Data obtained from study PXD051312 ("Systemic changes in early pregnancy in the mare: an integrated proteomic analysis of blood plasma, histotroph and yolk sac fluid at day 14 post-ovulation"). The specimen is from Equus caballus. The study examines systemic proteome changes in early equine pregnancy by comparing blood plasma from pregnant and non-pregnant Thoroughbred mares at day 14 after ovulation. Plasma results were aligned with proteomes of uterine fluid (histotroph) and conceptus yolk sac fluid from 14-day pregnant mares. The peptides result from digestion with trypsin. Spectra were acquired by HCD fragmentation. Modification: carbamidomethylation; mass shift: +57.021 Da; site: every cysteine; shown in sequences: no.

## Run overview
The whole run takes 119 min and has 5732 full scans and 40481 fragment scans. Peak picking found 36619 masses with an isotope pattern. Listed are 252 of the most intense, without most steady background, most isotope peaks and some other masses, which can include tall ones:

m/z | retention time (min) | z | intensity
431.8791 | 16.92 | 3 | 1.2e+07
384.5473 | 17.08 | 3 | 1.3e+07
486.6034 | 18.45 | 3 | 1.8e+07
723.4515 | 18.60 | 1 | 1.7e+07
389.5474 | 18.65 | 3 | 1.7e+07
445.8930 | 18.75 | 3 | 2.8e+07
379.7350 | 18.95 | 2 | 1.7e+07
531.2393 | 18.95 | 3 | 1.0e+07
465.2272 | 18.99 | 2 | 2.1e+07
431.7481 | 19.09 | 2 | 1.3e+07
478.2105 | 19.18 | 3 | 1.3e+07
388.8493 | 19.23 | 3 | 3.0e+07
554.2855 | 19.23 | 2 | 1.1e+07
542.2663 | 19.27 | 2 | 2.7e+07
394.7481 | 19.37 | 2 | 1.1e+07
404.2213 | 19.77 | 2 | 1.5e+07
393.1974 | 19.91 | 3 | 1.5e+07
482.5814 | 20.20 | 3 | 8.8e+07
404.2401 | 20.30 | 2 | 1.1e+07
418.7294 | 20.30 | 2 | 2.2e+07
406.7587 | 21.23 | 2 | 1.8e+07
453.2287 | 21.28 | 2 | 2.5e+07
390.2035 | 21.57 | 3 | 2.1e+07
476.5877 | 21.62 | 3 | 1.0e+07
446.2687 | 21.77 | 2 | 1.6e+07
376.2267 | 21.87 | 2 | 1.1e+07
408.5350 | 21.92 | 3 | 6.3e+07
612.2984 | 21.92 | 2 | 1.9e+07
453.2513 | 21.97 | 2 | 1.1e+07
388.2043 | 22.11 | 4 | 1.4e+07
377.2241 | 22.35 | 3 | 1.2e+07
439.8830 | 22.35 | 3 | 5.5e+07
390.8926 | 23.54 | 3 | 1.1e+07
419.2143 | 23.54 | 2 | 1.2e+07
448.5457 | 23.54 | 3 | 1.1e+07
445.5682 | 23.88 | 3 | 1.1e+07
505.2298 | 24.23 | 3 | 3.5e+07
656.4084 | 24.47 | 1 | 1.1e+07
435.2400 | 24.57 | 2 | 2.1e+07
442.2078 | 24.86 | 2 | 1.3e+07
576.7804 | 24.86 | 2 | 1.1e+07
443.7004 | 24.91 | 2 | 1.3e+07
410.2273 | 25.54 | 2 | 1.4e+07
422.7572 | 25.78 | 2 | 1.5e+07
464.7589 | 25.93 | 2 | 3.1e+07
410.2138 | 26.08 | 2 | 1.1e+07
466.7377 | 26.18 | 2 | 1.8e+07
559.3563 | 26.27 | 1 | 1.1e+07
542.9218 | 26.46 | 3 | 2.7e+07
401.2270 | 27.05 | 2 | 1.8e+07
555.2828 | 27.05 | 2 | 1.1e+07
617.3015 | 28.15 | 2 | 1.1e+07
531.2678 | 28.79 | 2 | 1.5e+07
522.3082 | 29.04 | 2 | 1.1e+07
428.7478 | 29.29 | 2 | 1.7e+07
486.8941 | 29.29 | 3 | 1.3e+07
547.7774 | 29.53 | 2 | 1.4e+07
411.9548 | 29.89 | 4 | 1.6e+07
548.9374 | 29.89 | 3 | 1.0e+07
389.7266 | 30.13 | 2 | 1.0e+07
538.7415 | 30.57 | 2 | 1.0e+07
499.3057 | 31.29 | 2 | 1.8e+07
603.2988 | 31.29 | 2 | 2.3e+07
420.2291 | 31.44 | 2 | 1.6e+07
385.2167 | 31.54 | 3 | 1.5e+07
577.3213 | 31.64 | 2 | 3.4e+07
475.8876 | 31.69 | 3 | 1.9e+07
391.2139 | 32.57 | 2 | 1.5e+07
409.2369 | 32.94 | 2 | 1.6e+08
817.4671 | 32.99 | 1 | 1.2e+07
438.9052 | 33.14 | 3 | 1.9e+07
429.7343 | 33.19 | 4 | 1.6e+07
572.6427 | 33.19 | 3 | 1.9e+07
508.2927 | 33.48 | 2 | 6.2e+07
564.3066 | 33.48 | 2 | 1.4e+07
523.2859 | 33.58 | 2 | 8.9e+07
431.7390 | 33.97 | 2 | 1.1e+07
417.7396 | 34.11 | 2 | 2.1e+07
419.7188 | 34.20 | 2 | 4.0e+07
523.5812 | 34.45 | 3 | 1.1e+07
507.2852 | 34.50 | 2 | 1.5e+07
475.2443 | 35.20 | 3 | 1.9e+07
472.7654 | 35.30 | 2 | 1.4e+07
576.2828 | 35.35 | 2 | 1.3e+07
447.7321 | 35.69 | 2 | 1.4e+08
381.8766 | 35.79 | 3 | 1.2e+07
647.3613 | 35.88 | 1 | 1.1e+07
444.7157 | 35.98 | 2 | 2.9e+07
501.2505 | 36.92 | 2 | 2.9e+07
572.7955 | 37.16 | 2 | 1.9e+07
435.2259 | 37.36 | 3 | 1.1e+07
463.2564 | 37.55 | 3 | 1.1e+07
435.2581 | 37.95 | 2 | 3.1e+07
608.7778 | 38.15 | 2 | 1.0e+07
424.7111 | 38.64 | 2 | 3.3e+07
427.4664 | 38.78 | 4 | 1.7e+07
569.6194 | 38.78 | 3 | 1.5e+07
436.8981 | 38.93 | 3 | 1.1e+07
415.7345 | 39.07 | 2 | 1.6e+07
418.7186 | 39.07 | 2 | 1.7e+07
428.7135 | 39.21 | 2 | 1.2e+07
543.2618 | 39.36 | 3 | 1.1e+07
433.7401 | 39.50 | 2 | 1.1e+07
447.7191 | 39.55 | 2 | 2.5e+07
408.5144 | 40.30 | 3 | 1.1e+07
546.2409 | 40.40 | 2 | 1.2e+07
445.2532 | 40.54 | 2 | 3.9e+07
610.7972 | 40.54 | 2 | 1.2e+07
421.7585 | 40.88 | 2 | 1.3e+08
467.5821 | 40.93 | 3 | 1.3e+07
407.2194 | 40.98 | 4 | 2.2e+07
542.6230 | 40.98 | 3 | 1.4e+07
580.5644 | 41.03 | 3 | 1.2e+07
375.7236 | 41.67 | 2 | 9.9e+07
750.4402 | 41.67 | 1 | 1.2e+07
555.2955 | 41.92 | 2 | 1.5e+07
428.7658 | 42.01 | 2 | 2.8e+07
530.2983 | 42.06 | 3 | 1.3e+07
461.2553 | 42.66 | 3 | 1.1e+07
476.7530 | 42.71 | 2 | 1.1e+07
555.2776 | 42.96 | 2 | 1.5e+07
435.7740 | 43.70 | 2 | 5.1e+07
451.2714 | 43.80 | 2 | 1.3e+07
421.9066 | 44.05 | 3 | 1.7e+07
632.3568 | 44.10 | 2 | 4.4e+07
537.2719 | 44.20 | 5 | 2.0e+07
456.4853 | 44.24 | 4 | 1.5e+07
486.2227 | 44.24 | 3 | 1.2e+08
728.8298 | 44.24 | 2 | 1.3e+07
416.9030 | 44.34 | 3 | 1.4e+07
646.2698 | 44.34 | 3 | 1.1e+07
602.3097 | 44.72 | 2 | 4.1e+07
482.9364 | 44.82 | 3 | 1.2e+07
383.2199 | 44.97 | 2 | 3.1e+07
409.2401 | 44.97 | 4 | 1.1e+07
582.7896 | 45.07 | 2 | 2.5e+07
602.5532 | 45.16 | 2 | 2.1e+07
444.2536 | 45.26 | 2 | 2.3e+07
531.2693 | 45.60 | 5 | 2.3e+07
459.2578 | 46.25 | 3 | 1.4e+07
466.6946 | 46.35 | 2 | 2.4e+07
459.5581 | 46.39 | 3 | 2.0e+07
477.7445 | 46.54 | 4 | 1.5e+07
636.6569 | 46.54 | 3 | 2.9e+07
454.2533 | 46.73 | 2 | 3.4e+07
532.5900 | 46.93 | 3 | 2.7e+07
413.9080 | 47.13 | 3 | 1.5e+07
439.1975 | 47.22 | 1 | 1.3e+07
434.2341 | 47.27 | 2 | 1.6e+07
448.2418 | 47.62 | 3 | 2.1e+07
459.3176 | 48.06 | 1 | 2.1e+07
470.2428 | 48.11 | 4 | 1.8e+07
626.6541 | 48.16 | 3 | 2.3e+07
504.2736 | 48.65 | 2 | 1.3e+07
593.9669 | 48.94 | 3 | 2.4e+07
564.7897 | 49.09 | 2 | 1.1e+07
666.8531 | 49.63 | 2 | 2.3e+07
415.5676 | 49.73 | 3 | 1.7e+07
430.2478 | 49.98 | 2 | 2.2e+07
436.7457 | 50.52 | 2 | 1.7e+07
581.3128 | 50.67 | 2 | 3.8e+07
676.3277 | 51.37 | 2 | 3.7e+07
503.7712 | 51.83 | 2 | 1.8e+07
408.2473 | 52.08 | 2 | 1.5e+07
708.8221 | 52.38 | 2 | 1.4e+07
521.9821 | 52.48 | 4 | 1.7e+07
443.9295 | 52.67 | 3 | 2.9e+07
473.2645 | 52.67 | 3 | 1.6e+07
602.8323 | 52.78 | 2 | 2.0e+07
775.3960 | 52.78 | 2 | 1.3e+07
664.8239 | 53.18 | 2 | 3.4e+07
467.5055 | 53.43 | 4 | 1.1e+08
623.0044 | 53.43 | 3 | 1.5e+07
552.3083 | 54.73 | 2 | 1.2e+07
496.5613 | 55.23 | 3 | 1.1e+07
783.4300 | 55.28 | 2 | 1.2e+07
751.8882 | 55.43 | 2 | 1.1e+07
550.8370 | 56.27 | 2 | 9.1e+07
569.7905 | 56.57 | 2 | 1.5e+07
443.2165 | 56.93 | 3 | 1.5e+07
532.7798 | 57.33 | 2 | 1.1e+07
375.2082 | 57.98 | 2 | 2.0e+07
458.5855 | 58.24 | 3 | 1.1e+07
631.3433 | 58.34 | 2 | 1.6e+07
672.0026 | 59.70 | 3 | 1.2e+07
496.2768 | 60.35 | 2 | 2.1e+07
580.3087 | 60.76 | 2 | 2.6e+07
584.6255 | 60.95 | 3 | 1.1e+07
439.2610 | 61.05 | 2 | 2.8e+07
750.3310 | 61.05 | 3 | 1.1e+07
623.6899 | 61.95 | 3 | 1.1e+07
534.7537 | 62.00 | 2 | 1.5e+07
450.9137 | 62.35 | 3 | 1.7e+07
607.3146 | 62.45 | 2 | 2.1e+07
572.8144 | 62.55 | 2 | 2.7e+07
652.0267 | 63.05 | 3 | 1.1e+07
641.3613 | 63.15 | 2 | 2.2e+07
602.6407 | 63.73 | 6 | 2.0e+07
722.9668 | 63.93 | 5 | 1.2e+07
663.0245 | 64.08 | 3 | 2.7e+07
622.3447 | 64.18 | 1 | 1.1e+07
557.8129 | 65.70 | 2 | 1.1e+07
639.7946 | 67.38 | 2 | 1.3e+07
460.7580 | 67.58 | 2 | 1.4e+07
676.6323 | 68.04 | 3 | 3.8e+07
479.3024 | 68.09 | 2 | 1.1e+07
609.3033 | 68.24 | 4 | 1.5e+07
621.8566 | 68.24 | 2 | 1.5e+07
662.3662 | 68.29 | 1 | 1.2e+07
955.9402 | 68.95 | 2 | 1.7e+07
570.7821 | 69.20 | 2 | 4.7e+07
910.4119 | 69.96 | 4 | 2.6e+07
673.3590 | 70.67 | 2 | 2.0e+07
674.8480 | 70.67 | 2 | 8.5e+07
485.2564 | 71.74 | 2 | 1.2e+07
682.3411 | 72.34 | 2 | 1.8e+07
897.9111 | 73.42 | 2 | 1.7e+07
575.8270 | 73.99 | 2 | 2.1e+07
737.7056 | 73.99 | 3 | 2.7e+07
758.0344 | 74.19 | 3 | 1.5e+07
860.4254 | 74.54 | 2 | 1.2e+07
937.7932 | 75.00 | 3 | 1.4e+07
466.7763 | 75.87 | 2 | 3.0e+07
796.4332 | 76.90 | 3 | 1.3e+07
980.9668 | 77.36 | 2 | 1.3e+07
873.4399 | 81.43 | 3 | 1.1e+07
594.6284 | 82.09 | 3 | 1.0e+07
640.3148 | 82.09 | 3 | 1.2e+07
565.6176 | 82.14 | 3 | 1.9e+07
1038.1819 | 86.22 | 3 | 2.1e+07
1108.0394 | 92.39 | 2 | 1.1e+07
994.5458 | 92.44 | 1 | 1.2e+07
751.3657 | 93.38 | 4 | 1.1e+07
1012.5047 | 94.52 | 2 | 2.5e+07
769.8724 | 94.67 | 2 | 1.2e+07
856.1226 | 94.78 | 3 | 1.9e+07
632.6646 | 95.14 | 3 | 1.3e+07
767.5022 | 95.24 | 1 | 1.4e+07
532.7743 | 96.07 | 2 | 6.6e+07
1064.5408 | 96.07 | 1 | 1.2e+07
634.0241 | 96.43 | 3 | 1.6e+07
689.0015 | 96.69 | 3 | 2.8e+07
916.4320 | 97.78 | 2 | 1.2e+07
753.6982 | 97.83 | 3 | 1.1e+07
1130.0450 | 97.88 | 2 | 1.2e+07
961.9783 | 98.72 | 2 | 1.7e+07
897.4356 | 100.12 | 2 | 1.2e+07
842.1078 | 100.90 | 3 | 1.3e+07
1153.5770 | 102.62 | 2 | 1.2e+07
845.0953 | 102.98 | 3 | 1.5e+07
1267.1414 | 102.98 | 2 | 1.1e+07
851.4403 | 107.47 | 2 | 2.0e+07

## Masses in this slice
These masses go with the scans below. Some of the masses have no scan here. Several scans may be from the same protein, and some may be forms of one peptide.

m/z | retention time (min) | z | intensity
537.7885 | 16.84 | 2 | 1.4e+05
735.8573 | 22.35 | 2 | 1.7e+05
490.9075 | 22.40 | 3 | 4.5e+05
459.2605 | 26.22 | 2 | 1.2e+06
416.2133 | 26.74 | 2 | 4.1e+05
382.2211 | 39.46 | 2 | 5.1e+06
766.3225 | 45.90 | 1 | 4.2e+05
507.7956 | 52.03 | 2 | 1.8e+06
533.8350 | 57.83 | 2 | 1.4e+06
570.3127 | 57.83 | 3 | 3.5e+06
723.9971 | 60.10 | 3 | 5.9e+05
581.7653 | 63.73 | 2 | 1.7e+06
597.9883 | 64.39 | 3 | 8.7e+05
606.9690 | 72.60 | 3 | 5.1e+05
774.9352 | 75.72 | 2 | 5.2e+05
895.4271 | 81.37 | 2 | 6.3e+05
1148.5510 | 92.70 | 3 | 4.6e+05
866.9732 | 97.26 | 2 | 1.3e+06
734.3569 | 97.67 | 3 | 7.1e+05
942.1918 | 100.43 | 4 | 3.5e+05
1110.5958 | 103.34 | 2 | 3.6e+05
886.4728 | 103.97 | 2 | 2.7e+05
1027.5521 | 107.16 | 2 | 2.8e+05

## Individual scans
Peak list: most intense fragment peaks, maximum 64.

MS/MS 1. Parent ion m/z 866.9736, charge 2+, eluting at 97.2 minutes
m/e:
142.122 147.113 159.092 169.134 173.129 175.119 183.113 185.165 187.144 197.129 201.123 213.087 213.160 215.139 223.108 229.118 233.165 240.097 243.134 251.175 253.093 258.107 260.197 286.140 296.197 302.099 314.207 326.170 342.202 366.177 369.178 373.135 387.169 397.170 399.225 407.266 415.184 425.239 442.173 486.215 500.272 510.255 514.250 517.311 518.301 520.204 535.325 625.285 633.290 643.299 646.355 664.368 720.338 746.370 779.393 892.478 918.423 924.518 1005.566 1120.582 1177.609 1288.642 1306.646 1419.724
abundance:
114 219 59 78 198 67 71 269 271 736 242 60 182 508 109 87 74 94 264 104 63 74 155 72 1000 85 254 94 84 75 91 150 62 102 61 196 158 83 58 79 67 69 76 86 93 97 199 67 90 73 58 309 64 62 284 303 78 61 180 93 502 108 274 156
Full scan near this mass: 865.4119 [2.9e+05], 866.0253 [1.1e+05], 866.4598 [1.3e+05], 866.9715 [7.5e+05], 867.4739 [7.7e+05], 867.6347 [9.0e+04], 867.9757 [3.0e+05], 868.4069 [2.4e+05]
Fragment ions: 147.113 [y1] | 260.197 [y2] | 407.266 [y3] | 535.325 [y4] | 664.368 [y5] | 779.393 [y6] | 892.478 [y7] | 1005.566 [y8] | 1120.582 [y9] | 1177.609 [y10] | 1306.646 [y11] | 1419.724 [y12] | 215.139 [b2] | 314.207 [b3] | 517.311 [y4-H2O] | 518.301 [y4-NH3] | 646.355 [y5-H2O] | 1288.642 [y11-H2O] | 197.129 [b2-H2O] | 296.197 [b3-H2O] | 187.144 [a2] | 173.129 [int(TV-CO)] | 183.113 [int(TV-H2O)] | 185.165 [int(VL-CO)] | 201.123 [int(TV)] | 213.160 [int(VL)] | 229.118 [int(DI)] | 240.097 [int(EQ-H2O)] | 243.134 [int(LE)] | 258.107 [int(EQ)] | 286.140 [int(GDI)] | 302.099 [int(EGD)] | 342.202 [int(VLE)] | 373.135 [int(DEQ)] | 399.225 [int(VLEG)] | 415.184 [int(LEGD)] | 520.204 [int(DEQF)]
Rank 1: LTVLEGDILDEQFLK
Reliability: 99%
Alternatives: none

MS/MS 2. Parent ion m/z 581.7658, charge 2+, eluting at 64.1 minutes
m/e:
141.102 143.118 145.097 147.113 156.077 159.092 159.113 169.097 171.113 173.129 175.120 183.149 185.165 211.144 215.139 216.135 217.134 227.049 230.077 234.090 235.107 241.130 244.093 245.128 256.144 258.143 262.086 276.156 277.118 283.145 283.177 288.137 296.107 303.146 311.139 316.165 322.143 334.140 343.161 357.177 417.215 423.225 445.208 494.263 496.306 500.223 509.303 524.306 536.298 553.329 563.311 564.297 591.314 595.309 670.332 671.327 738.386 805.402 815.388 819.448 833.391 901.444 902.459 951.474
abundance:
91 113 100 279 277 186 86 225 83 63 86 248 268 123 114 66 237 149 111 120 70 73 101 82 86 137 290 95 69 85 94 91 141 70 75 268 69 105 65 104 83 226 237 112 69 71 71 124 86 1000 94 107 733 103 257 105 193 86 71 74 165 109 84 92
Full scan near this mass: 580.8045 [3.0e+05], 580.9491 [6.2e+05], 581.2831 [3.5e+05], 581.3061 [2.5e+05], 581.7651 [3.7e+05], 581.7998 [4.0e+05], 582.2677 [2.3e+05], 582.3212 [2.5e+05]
Fragment ions: 147.113 [y1] | 276.156 [y2] | 423.225 [y3] | 494.263 [y4] | 591.314 [y5] | 738.386 [y6] | 901.444 [y7] | 262.086 [b2] | 258.143 [y2-H2O] | 234.090 [a2] | 316.165 [int(FPA)] | 445.208 [int(PAFE)]
Rank 1: TCYFPAFEK
Reliability: 99%
Alternatives: none

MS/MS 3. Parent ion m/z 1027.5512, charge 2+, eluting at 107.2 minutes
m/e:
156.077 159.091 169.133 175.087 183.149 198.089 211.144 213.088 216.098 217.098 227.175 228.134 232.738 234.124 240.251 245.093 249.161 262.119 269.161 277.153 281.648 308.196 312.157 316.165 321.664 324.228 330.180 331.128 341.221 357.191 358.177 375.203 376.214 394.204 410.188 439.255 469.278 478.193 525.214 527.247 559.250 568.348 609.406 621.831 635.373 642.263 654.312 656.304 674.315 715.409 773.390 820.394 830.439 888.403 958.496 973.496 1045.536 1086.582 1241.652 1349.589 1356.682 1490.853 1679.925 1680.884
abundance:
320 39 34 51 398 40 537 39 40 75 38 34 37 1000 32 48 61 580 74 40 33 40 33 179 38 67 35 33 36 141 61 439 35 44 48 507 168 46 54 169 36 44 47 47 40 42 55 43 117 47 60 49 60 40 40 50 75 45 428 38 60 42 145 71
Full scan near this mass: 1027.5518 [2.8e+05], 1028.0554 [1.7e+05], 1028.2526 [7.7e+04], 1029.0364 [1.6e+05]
Fragment ions: 156.077 [y1] | 269.161 [y2] | 469.278 [y4] | 568.348 [y5] | 715.409 [y6] | 830.439 [y7] | 958.496 [y8] | 1045.536 [y9] | 1241.652 [y11] | 1356.682 [y12] | 262.119 [b2] | 375.203 [b3] | 245.093 [b2-NH3] | 357.191 [b3-H2O] | 358.177 [b3-NH3] | 234.124 [a2] | 183.149 [int(IP-CO)] | 198.089 [int(SQ-H2O)] | 211.144 [int(IP)] | 213.088 [int(DP)] | 216.098 [int(SQ)] | 227.175 [int(LL)] | 312.157 [int(DPV)] | 324.228 [int(IPL)] | 331.128 [int(SQD)] | 439.255 [int(PLLD)] | 478.193 [int(SQDF)] | 527.247 [int(PVSQD)] | 635.373 [int(PLLDPV)] | 674.315 [int(PVSQDF)]
Rank 1: NFIPLLDPVSQDFVSLLH
Reliability: 99%
Alternatives: none

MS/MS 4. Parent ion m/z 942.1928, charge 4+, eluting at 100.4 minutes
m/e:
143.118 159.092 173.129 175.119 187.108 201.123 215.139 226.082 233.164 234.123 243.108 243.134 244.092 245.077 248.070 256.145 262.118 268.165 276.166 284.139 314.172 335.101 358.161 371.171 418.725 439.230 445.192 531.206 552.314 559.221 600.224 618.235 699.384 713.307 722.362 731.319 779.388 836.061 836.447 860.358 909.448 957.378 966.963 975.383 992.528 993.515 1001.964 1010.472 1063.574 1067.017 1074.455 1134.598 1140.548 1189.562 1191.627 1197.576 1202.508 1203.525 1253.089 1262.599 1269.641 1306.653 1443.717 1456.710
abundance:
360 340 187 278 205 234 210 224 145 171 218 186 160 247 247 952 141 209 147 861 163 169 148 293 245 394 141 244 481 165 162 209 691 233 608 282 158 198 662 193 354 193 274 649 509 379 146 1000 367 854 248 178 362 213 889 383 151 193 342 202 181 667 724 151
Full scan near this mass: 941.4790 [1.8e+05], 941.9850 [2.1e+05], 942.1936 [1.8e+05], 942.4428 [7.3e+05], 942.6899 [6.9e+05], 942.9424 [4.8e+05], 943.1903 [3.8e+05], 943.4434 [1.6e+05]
Fragment ions: 175.119 [y1] | 276.166 [y2] | 439.230 [y3] | 552.314 [y4] | 699.384 [y5] | 836.447 [y6] | 418.725 [y6++] | 992.528 [y8] | 1063.574 [y9] | 1134.598 [y10] | 1191.627 [y11] | 1306.653 [y12] | 1443.717 [y13] | 722.362 [y13++] | 909.448 [y16++] | 966.963 [y17++] | 1010.472 [y18++] | 1067.017 [y19++] | 1140.548 [y20++] | 1197.576 [y21++] | 268.165 [b3] | 1001.964 [y18-NH3++] | 1253.089 [y22-NH3++] | 143.118 [a2] | 173.129 [int(SI-CO)] | 201.123 [int(SI)] | 215.139 [int(TI)] | 234.123 [int(NF-CO)] | 243.108 [int(QN)] | 243.134 [int(IE)] | 244.092 [int(DGA)] | 245.077 [int(ED)] | 248.070 [int(SC)] | 256.145 [int(PW-CO)] | 262.118 [int(NF)] | 284.139 [int(PW)] | 335.101 [int(SCS)] | 358.161 [int(IED)] | 371.171 [int(PWS)] | 445.192 [int(SIED)] | 531.206 [int(PWSC)] | 618.235 [int(PWSCS)] | 731.319 [int(PWSCSI)] | 159.092 [immonium W]
Rank 1: GLPWSCSIEDVQNFLSDCTIHDGAAGVHFIYTR
Reliability: 99%
Alternatives: none

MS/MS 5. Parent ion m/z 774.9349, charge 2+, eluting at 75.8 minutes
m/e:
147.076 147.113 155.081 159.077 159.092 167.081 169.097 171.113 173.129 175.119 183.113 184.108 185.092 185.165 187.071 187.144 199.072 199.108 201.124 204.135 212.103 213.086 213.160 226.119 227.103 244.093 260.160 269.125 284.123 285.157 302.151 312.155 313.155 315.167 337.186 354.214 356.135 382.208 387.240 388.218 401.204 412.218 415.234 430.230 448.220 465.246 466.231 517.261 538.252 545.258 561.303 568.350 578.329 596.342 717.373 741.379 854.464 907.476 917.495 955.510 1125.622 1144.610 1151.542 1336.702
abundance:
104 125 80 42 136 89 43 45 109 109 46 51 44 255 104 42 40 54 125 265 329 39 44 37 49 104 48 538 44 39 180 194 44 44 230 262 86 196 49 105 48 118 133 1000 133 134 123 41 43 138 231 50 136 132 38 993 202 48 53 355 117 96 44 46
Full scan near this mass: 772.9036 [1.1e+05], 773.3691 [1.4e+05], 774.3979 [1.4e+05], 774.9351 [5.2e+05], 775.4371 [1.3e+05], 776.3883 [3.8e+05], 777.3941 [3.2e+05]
Fragment ions: 147.113 [y1] | 204.135 [y2] | 430.230 [y4] | 545.258 [y5] | 741.379 [y7] | 854.464 [y8] | 955.510 [y9] | 1125.622 [y11] | 1336.702 [y13] | 213.160 [b2] | 315.167 [y3-H2O] | 412.218 [y4-H2O] | 185.165 [a2] | 159.077 [int(EG-CO)] | 171.113 [int(GI)] | 184.108 [int(PN-CO)] | 185.092 [int(DP-CO)] | 187.071 [int(EG)] | 199.108 [int(PE-CO)] | 212.103 [int(PN)] | 213.086 [int(DP)] | 227.103 [int(PE)] | 269.125 [int(PNG)] | 284.123 [int(PEG)] | 285.157 [int(NGI)] | 312.155 [int(PVD)] | 382.208 [int(PNGI)] | 538.252 [int(PVDPE)] | 596.342 [int(PNGITL)]
Rank 1: IVPNGITLPVDPEGK
Reliability: 99%
Alternatives: none

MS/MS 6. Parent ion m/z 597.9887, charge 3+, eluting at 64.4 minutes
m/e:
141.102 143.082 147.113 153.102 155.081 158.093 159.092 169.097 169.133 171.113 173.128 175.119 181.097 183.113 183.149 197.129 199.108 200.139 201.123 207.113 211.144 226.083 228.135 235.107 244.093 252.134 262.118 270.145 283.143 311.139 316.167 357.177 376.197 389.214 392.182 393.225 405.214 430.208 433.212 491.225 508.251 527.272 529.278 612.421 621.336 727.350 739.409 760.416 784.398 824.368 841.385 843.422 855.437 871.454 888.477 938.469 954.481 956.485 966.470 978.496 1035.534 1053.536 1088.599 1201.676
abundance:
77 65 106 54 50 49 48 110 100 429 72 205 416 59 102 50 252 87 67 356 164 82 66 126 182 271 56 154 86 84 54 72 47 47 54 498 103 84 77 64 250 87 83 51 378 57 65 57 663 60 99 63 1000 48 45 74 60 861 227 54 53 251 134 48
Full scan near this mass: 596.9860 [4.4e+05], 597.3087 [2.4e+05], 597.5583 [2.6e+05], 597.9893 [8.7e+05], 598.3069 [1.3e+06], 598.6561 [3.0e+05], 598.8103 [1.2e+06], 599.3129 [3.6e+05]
Fragment ions: 147.113 [y1] | 760.416 [y6] | 888.477 [y7] | 1088.599 [y9] | 1201.676 [y10] | 235.107 [b2] | 871.454 [y7-NH3] | 207.113 [a2]
Rank 1: AYENLISLQENELKK
Reliability: 90%
Alternatives: none

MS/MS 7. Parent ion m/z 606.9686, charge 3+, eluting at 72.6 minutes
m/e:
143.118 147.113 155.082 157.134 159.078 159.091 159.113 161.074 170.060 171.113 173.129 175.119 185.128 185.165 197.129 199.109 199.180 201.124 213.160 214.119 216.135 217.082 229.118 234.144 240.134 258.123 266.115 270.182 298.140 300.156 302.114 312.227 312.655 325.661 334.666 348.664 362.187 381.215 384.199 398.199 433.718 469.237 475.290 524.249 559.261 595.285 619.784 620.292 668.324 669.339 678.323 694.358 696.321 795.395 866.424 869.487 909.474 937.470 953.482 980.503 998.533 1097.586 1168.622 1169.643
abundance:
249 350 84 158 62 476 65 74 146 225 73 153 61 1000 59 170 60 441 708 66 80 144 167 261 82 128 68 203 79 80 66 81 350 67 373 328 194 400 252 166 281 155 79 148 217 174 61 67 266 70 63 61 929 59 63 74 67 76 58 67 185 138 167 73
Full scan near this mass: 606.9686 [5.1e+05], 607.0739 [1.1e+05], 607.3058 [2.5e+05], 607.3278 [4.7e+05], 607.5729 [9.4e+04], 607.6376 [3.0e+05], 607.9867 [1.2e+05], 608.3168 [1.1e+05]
Fragment ions: 147.113 [y1] | 234.144 [y2] | 381.215 [y3] | 953.482 [y8] | 559.261 [b4] | 696.321 [b5] | 348.664 [b5++] | 795.395 [b6] | 398.199 [b6++] | 866.424 [b7] | 433.718 [b7++] | 937.470 [b8] | 469.237 [b8++] | 619.784 [b10++] | 216.135 [y2-H2O] | 678.323 [b5-H2O] | 668.324 [a5] | 909.474 [a8] | 159.091 [immonium W]
Rank 1: TWRDHVAAWDTVFSK
Reliability: 99%
Alternatives: none

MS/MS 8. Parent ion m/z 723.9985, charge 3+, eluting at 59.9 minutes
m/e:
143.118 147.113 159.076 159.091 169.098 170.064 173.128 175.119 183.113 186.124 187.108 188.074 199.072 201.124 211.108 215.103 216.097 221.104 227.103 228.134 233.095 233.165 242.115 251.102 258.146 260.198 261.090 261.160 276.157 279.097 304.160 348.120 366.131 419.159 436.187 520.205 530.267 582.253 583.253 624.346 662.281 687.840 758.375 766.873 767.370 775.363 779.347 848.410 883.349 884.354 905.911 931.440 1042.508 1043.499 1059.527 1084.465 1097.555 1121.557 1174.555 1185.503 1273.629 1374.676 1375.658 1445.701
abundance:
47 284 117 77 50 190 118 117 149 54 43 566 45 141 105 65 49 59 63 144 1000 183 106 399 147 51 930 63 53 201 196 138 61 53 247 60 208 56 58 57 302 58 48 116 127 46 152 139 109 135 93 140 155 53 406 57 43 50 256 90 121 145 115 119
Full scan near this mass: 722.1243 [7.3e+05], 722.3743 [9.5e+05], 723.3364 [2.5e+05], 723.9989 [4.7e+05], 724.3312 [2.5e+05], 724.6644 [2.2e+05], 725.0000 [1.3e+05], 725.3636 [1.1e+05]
Fragment ions: 147.113 [y1] | 276.157 [y2] | 436.187 [y3] | 662.281 [y5] | 775.363 [y6] | 1059.527 [y8] | 530.267 [y8++] | 1174.555 [y9] | 1273.629 [y10] | 1374.676 [y11] | 687.840 [y11++] | 1445.701 [y12] | 766.873 [y13++] | 848.410 [y14++] | 905.911 [y15++] | 261.090 [b2] | 258.146 [y2-H2O] | 419.159 [y3-NH3] | 1042.508 [y8-NH3] | 233.095 [a2] | 159.076 [int(SA)] | 173.128 [int(TV-CO)] | 183.113 [int(TV-H2O)] | 187.108 [int(VD-CO)] | 201.124 [int(TV)] | 215.103 [int(VD)] | 227.103 [int(PE)] | 251.102 [int(YS)] | 279.097 [int(DY)] | 348.120 [int(DYS-H2O)] | 366.131 [int(DYS)] | 767.370 [y13++ 13C]
Rank 1: MEVDYSATVDQRLPECEK
Reliability: 99%
Alternatives: none

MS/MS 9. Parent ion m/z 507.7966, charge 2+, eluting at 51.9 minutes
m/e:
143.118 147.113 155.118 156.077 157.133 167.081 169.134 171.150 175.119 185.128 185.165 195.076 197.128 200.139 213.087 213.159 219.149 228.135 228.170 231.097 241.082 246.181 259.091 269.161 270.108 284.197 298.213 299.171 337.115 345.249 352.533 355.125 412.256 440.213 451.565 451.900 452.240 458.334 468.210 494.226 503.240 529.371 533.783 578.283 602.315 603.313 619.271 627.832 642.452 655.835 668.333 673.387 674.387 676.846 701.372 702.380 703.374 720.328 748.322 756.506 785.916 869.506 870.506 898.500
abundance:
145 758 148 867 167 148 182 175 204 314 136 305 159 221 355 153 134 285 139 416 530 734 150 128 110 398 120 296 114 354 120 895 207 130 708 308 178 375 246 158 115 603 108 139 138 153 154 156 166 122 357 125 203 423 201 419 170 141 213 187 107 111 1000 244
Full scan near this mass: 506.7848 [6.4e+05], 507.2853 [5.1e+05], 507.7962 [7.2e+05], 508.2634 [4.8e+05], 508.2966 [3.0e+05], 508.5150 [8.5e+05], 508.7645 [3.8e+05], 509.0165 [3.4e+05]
Fragment ions: 147.113 [y1] | 246.181 [y2] | 345.249 [y3] | 458.334 [y4] | 529.371 [y5] | 642.452 [y6] | 259.091 [b2] | 228.170 [y2-H2O] | 241.082 [b2-H2O] | 355.125 [b3-H2O] | 468.210 [b4-H2O] | 231.097 [a2] | 284.197 [int(ALV)] | 298.213 [int(LAL)] | 299.171 [int(NLA)] | 412.256 [int(NLAL)]
Rank 1: EENLALVVK
Reliability: 99%
Alternatives: none

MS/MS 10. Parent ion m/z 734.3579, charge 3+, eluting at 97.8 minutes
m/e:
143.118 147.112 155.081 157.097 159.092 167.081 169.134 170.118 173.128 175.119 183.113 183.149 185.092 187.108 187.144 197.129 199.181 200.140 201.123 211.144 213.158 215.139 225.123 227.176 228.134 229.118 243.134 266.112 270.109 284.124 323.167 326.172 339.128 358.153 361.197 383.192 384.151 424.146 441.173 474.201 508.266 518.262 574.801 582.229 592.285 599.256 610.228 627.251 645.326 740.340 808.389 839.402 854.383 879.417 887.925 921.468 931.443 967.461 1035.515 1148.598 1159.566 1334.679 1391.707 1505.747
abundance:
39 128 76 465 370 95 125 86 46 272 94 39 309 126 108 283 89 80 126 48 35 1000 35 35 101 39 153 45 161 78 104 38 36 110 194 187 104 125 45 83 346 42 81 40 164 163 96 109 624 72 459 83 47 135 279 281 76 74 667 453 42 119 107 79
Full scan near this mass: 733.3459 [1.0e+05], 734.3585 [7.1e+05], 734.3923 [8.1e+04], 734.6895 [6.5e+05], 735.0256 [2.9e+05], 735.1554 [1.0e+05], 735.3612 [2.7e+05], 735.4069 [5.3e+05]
Fragment ions: 175.119 [y1] | 361.197 [y2] | 508.266 [y3] | 645.326 [y4] | 323.167 [y4++] | 808.389 [y5] | 921.468 [y6] | 1035.515 [y7] | 518.262 [y7++] | 1148.598 [y8] | 574.801 [y8++] | 1334.679 [y9] | 1391.707 [y10] | 1505.747 [y11] | 839.402 [y13++] | 887.925 [y14++] | 931.443 [y15++] | 243.134 [b2] | 879.417 [y14-NH3++] | 225.123 [b2-H2O] | 215.139 [a2] | 155.081 [int(PG)] | 157.097 [int(PS-CO)] | 167.081 [int(PS-H2O)] | 183.149 [int(IP-CO)] | 185.092 [int(PS)] | 200.140 [int(IN-CO)] | 211.144 [int(IP)] | 228.134 [int(IN)] | 270.109 [int(PGD)] | 358.153 [int(NGW)] | 384.151 [int(PGDN)] | 441.173 [int(PGDNG)] | 627.251 [int(PGDNGW)] | 159.092 [immonium W]
Rank 1: EIPSPGDNGWINLYHFWR
Reliability: 99%
Alternatives: none

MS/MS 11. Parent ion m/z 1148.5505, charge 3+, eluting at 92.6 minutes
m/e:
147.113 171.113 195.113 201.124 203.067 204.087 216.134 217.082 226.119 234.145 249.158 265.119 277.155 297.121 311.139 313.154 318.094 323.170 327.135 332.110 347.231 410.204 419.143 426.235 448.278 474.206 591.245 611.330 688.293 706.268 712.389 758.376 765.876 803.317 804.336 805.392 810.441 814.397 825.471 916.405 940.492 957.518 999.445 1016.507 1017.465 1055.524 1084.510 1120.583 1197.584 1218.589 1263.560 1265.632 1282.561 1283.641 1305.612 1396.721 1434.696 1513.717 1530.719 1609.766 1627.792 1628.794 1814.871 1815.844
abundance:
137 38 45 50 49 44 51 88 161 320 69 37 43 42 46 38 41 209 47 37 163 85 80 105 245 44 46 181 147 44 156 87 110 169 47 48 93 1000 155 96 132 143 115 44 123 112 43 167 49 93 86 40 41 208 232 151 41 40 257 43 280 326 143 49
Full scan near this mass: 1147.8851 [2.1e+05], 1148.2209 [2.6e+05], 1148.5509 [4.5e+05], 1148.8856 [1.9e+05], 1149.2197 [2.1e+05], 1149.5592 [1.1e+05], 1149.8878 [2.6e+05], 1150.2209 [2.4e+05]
Fragment ions: 147.113 [y1] | 234.145 [y2] | 347.231 [y3] | 448.278 [y4] | 611.330 [y5] | 712.389 [y6] | 825.471 [y7] | 940.492 [y8] | 1055.524 [y9] | 1218.589 [y10] | 1305.612 [y11] | 1530.719 [y13] | 765.876 [y13++] | 1627.792 [y14] | 814.397 [y14++] | 249.158 [b5++] | 810.441 [b8] | 957.518 [b9] | 1120.583 [b10] | 1283.641 [b11] | 1396.721 [b12] | 1814.871 [b16] | 216.134 [y2-H2O] | 1513.717 [y13-NH3] | 1609.766 [y14-H2O] | 805.392 [y14-H2O++] | 1265.632 [b11-H2O] | 195.113 [int(PP)] | 201.124 [int(SI)] | 203.067 [int(SD)] | 217.082 [int(DT)] | 226.119 [int(PQ)] | 265.119 [int(TY)] | 277.155 [int(YI)] | 311.139 [int(FY)] | 313.154 [int(PQS)] | 318.094 [int(SDD)] | 323.170 [int(PPQ)] | 327.135 [int(YY)] | 332.110 [int(DDT)] | 410.204 [int(PPQS)] | 419.143 [int(SDDT)] | 426.235 [int(PSIQ)] | 474.206 [int(FYY)] | 591.245 [int(PQSYD)] | 688.293 [int(PPQSYD)] | 706.268 [int(PQSYDD)] | 1628.794 [y14 13C]
Rank 1: KAPSIQGQFYYISDDTPPQSYDDLTYTLSK picked at isotope +2
Reliability: 99%
Alternatives: none

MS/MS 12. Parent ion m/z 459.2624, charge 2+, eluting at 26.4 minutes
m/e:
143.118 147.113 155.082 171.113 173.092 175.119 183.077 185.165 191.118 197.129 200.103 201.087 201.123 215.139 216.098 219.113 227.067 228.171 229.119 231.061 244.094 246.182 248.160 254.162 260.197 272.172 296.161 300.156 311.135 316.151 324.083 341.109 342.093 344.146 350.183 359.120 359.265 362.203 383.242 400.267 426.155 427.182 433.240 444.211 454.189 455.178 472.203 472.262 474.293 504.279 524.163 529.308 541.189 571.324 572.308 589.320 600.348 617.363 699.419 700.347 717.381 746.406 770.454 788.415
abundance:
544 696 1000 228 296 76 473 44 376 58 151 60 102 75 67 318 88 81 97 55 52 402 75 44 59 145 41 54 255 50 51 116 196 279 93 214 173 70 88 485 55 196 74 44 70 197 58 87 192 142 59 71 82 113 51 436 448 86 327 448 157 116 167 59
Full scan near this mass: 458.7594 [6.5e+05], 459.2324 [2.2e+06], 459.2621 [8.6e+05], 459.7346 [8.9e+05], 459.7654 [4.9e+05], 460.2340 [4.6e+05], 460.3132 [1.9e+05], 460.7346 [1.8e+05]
Fragment ions: 147.113 [y1] | 400.267 [y3] | 529.308 [y4] | 600.348 [y5] | 699.419 [y6] | 770.454 [y7] | 219.113 [b2] | 383.242 [y3-NH3] | 191.118 [a2]
Rank 1: FAVAEPRK
Reliability: 99%
Alternatives: none
Likely also present: AVELAANTK (2+), giving 171.113 [b2] | 248.160 [y2] | 300.156 [b3] | 362.203 [y3] | 433.240 [y4] | 504.279 [y5] | 617.363 [y6] | 746.406 [y7]

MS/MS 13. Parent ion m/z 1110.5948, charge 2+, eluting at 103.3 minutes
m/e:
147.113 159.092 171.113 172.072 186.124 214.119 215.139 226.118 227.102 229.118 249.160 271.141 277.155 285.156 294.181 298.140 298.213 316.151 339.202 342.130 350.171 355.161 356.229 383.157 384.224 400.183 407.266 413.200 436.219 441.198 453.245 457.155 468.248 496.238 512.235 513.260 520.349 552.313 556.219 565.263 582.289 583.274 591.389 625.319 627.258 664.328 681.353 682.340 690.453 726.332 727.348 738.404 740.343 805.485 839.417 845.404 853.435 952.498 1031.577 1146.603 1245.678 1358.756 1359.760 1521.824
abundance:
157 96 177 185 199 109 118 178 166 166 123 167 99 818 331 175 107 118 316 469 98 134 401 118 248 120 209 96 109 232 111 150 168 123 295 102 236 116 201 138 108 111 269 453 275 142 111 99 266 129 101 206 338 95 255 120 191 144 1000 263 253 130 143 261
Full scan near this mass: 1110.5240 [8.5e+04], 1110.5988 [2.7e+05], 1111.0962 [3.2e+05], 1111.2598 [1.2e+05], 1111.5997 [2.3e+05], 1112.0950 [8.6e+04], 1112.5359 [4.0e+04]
Fragment ions: 147.113 [y1] | 294.181 [y2] | 407.266 [y3] | 520.349 [y4] | 591.389 [y5] | 690.453 [y6] | 805.485 [y7] | 1031.577 [y9] | 1146.603 [y10] | 1245.678 [y11] | 1358.756 [y12] | 1521.824 [y13] | 171.113 [b2] | 285.156 [b3] | 384.224 [b4] | 277.155 [y2-NH3] | 496.238 [b5-NH3] | 582.289 [b6-H2O] | 583.274 [b6-NH3] | 681.353 [b7-H2O] | 682.340 [b7-NH3] | 845.404 [b8-NH3] | 356.229 [a4] | 172.072 [int(GN)] | 186.124 [int(NV-CO)] | 214.119 [int(NV)] | 227.102 [int(PE)] | 229.118 [int(VE)] | 271.141 [int(GNV)] | 298.140 [int(VES-H2O)] | 298.213 [int(ALL)] | 316.151 [int(VES)] | 342.130 [int(DPE)] | 350.171 [int(SVY)] | 400.183 [int(GNVE)] | 441.198 [int(VDPE)] | 457.155 [int(DPED)] | 512.235 [int(PEDVA)] | 625.319 [int(PEDVAL)] | 1359.760 [y12 13C]
Rank 1: LGNVESVYIVDPEDVALLFK
Reliability: 99%
Alternatives: none

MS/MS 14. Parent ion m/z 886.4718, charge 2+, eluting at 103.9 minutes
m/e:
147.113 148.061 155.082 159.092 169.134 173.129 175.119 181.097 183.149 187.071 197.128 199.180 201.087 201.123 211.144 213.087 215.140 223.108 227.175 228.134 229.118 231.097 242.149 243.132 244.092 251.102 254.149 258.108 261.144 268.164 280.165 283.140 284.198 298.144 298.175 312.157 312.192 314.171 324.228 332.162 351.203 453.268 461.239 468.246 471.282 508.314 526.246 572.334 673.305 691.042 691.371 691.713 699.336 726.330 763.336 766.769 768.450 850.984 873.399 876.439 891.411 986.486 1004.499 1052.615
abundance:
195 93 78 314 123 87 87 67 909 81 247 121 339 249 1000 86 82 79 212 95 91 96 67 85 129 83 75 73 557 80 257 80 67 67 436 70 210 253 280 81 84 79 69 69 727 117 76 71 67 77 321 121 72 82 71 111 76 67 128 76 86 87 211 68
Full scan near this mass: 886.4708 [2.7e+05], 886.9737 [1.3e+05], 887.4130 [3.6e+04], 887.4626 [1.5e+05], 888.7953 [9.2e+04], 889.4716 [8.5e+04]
Fragment ions: 148.061 [y1] | 261.144 [y2] | 471.282 [y4] | 572.334 [y5] | 768.450 [y7] | 201.087 [b2] | 314.171 [b3] | 891.411 [b8] | 1004.499 [b9] | 243.132 [y2-H2O] | 453.268 [y4-H2O] | 468.246 [b5-H2O] | 726.330 [b7-H2O] | 873.399 [b8-H2O] | 986.486 [b9-H2O] | 280.165 [int(PVT-H2O)] | 298.175 [int(PVT)] | 312.192 [int(TPI)] | 324.228 [int(PIL)] | 508.314 [int(PVTPI)]
Rank 1: AELATEEFLPVTPILE
Reliability: 99%
Alternatives: none

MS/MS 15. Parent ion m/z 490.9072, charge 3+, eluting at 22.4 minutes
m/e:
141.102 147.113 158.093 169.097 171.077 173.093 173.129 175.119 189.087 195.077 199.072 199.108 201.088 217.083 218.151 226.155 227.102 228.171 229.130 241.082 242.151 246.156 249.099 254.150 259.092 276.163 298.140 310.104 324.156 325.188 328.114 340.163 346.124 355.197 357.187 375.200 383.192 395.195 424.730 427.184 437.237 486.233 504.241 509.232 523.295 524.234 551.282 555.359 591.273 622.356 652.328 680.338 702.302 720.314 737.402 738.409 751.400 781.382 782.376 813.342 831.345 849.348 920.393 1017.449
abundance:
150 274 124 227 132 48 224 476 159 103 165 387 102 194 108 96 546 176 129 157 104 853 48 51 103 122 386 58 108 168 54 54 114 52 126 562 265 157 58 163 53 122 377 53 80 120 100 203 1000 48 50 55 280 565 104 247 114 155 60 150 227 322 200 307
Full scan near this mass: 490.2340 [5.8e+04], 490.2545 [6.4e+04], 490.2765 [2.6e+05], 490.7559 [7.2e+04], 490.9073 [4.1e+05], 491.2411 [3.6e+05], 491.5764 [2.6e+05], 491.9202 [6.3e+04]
Fragment ions: 175.119 [y1] | 246.156 [y2] | 375.200 [y3] | 504.241 [y4] | 591.273 [y5] | 720.314 [y6] | 920.393 [y8] | 1017.449 [y9] | 509.232 [y9++] | 228.171 [b2] | 276.163 [b5++] | 622.356 [b6] | 751.400 [b7] | 158.093 [y1-NH3] | 229.130 [y2-NH3] | 357.187 [y3-H2O] | 486.233 [y4-H2O] | 702.302 [y6-H2O] | 831.345 [y7-H2O] | 437.237 [b4-NH3] | 141.102 [int(PA-CO)] | 169.097 [int(PA)] | 173.093 [int(AE-CO)] | 189.087 [int(ES-CO)] | 199.072 [int(ES-H2O)] | 199.108 [int(PE-CO)] | 201.088 [int(AE)] | 217.083 [int(ES)] | 226.155 [int(KP)] | 227.102 [int(PE)] | 241.082 [int(EE-H2O)] | 259.092 [int(EE)] | 298.140 [int(EPA)] | 324.156 [int(PEP)] | 328.114 [int(EES-H2O)] | 346.124 [int(EES)] | 355.197 [int(KPE)] | 395.195 [int(PEPA)] | 427.184 [int(EPAE)] | 524.234 [int(PEPAE)]
Rank 1: VKPEPAEESEEAR
Reliability: 99%
Alternatives: none

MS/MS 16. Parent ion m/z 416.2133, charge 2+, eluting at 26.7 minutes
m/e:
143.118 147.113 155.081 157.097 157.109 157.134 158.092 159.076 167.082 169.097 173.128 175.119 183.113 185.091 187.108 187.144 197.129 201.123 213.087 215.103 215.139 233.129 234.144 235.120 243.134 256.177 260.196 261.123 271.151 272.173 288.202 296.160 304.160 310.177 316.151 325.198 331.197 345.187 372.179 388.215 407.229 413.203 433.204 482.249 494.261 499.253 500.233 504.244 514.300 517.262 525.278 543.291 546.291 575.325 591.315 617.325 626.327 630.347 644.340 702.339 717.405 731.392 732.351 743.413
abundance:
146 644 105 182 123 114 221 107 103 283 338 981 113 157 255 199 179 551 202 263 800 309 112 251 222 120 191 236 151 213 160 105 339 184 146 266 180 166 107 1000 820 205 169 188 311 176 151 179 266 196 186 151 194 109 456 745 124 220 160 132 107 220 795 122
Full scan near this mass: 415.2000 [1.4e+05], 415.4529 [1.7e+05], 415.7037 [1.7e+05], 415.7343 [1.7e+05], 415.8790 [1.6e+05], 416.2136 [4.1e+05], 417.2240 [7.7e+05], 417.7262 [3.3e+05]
Fragment ions: 175.119 [y1] | 304.160 [y2] | 433.204 [y3] | 546.291 [y4] | 617.325 [y5] | 732.351 [y6] | 215.103 [b2] | 157.109 [y1-H2O] | 158.092 [y1-NH3] | 187.108 [a2] | 372.179 [int(LEE)]
Rank 1: VDALEER
Reliability: 99%
Alternatives: none

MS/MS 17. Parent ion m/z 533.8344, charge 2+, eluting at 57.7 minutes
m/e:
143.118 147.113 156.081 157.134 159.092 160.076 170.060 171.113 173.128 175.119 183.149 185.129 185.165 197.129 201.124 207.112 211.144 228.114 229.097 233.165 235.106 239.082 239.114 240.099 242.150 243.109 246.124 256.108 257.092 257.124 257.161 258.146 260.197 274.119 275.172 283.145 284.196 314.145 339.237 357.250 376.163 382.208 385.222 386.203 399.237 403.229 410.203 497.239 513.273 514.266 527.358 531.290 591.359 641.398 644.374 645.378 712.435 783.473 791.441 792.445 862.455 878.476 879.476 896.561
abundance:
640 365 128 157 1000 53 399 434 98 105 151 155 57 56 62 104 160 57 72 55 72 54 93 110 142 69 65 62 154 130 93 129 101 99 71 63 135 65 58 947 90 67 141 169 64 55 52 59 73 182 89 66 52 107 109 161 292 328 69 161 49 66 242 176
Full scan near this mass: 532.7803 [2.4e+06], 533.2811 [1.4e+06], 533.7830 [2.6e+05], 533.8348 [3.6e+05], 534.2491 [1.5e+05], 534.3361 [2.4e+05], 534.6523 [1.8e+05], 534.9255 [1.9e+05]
Fragment ions: 147.113 [y1] | 260.197 [y2] | 357.250 [y3] | 527.358 [y5] | 641.398 [y6] | 712.435 [y7] | 783.473 [y8] | 896.561 [y9] | 171.113 [b2] | 284.196 [b3] | 339.237 [y3-H2O] | 143.118 [a2] | 243.109 [int(ANG)] | 257.124 [int(AAN)] | 314.145 [int(AANG)] | 382.208 [int(NGLP)]
Rank 1: AVLAANGLPLK
Reliability: 99%
Alternatives: none
Likely also present: WSFLQQQK (2+), giving 274.119 [b2] | 275.172 [y2] | 403.229 [y3] | 531.290 [y4] | 644.374 [y5] | 791.441 [y6] | 878.476 [y7]

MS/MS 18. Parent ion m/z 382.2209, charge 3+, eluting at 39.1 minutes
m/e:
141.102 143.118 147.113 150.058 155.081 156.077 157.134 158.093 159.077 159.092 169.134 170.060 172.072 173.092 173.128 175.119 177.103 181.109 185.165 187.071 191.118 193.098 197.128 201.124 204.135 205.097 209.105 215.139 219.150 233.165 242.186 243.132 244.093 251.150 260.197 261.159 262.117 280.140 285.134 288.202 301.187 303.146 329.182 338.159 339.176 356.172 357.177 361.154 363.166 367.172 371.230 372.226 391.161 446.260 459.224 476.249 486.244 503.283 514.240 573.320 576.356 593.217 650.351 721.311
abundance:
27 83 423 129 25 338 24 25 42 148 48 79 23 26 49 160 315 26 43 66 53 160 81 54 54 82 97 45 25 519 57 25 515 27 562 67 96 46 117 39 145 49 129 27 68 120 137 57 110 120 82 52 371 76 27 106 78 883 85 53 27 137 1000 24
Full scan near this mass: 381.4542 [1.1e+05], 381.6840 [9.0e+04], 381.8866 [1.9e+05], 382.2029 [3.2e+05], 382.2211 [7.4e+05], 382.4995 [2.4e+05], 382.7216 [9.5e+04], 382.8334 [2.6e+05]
Fragment ions: no ion series assigned
Rank 1: no peptide assigned

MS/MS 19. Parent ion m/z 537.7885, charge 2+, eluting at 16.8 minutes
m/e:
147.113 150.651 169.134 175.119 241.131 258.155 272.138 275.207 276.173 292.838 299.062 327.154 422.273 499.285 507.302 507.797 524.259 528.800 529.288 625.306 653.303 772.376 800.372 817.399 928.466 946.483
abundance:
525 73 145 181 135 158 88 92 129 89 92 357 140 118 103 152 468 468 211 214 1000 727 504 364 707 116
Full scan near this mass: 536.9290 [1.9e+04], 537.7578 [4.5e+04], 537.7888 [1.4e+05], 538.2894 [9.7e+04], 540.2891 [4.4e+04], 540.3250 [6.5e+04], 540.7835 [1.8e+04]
Fragment ions: 147.113 [y1] | 275.207 [y2] | 422.273 [y3] | 258.155 [b2] | 524.259 [b4] | 653.303 [b5] | 327.154 [b5++] | 800.372 [b6] | 928.466 [b7] | 241.131 [b2-NH3] | 625.306 [a5] | 772.376 [a6] | 276.173 [int(FK)]
Rank 1: TRHEEFKK
Reliability: 95%
Alternatives: none

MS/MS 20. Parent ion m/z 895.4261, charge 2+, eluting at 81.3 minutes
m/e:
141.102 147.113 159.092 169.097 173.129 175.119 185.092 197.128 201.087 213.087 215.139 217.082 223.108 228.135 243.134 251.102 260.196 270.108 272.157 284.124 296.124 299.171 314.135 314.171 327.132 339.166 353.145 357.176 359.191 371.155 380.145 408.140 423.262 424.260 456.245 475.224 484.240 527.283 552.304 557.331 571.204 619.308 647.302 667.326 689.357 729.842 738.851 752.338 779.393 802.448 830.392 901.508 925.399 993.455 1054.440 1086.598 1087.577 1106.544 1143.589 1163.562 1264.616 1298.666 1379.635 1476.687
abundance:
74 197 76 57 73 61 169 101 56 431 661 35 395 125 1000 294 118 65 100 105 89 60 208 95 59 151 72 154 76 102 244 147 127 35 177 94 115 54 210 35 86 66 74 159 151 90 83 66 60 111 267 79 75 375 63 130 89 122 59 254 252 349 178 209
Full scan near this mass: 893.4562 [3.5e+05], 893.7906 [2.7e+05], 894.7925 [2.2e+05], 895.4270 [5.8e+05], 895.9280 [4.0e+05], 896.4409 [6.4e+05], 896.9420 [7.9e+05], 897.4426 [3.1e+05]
Fragment ions: 147.113 [y1] | 260.196 [y2] | 423.262 [y3] | 552.304 [y4] | 667.326 [y5] | 830.392 [y6] | 993.455 [y7] | 1106.544 [y8] | 1163.562 [y9] | 1264.616 [y10] | 1379.635 [y11] | 1476.687 [y12] | 738.851 [y12++] | 243.134 [b2] | 314.171 [b3] | 729.842 [y12-H2O++] | 779.393 [b8-H2O] | 215.139 [a2] | 141.102 [int(AP-CO)] | 169.097 [int(AP)] | 185.092 [int(PD-CO)] | 201.087 [int(EA)] | 213.087 [int(PD)] | 217.082 [int(DT)] | 284.124 [int(APD)] | 296.124 [int(PDT-H2O)] | 314.135 [int(PDT)] | 327.132 [int(YY)] | 371.155 [int(PDTG)] | 408.140 [int(YDE)] | 484.240 [int(PDTGL)] | 571.204 [int(YYDE)] | 647.302 [int(PDTGLY)]
Rank 1: IEAPDTGLYYDEYLK
Reliability: 99%
Alternatives: none

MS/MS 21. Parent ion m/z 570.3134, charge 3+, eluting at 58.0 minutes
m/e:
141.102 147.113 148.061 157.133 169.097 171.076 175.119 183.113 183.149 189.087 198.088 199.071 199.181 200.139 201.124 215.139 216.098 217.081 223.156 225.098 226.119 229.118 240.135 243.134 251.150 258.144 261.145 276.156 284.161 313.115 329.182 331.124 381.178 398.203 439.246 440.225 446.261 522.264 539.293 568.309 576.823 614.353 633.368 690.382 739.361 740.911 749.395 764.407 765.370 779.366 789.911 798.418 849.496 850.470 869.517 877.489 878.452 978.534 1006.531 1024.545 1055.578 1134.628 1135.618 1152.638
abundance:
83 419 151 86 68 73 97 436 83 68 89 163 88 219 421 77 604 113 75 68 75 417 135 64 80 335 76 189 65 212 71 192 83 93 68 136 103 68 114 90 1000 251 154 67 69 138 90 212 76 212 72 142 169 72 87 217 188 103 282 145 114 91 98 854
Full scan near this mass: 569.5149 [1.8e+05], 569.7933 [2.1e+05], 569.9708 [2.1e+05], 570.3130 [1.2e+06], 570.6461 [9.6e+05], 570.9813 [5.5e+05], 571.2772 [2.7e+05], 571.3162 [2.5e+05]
Fragment ions: no ion series assigned
Rank 1: unknown

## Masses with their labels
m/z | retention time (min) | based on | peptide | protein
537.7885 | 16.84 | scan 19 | TRHEEFKK | NUCB2
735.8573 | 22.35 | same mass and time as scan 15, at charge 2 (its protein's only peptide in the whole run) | VKPEPAEESEEAR | CDC37 (rests on one peptide)
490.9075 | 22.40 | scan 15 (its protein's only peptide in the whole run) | VKPEPAEESEEAR | CDC37 (rests on one peptide)
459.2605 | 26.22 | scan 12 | FAVAEPRK | Cytochrome c oxidase subunit 6C (A0A3Q2IAA5)
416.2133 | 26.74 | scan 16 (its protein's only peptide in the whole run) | VDALEER | TPMT (rests on one peptide)
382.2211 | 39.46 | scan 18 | not assigned | -
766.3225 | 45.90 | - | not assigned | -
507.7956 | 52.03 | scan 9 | EENLALVVK | Glutathione S-transferase (A0A9L0RCJ2)
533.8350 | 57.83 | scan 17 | AVLAANGLPLK | HSD3B
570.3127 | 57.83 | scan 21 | not assigned | -
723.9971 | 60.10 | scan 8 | MEVDYSATVDQRLPECEK | PSMD12
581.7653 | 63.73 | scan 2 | TCYFPAFEK | Glutathione S-transferase (A0A9L0RCJ2)
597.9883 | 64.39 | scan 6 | AYENLISLQENELKK | NUCB2
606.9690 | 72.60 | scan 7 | TWRDHVAAWDTVFSK | CYP11A1
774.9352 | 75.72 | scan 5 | IVPNGITLPVDPEGK | HNRNPF
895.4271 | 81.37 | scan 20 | IEAPDTGLYYDEYLK | NUCB2
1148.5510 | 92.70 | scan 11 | KAPSIQGQFYYISDDTPPQSYDDLTYTLSK picked at isotope +2 | HSD3B
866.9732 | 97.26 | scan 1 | LTVLEGDILDEQFLK | HSD3B
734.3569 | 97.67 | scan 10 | EIPSPGDNGWINLYHFWR | CYP11A1
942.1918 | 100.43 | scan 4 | GLPWSCSIEDVQNFLSDCTIHDGAAGVHFIYTR | HNRNPF
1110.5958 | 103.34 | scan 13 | LGNVESVYIVDPEDVALLFK | CYP11A1
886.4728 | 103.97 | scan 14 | AELATEEFLPVTPILE | PSMD2
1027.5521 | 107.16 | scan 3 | NFIPLLDPVSQDFVSLLH | CYP11A1

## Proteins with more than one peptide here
- Scans 1, 11 and 17: 3 peptides of 3 beta-hydroxysteroid dehydrogenase/Delta 5-->4-isomerase (HSD3B, O46516). These scans cover residues 56-70, 165-175 and 245-274 of its 373 residues.
- Scans 2 and 9: 2 peptides of Glutathione S-transferase (LOC100069318, A0A9L0RCJ2). These scans cover residues 118-126 and 130-138 of its 222 residues.
- Scans 3, 7, 10 and 13: 4 peptides of Cholesterol side-chain cleavage enzyme, mitochondrial (CYP11A1, O46515). These scans cover residues 50-67, 93-112, 166-183 and 262-276 of its 520 residues.
- Scans 4 and 5: 2 peptides of Heterogeneous nuclear ribonucleoprotein F (HNRNPF, F6X7G5). These scans cover residues 17-49 and 136-150 of its 414 residues.
- Scans 6, 19 and 20: 3 peptides of Nucleobindin 2 (NUCB2, A0A9L0TMZ6). These scans cover residues 45-59, 172-179 and 349-363 of its 509 residues.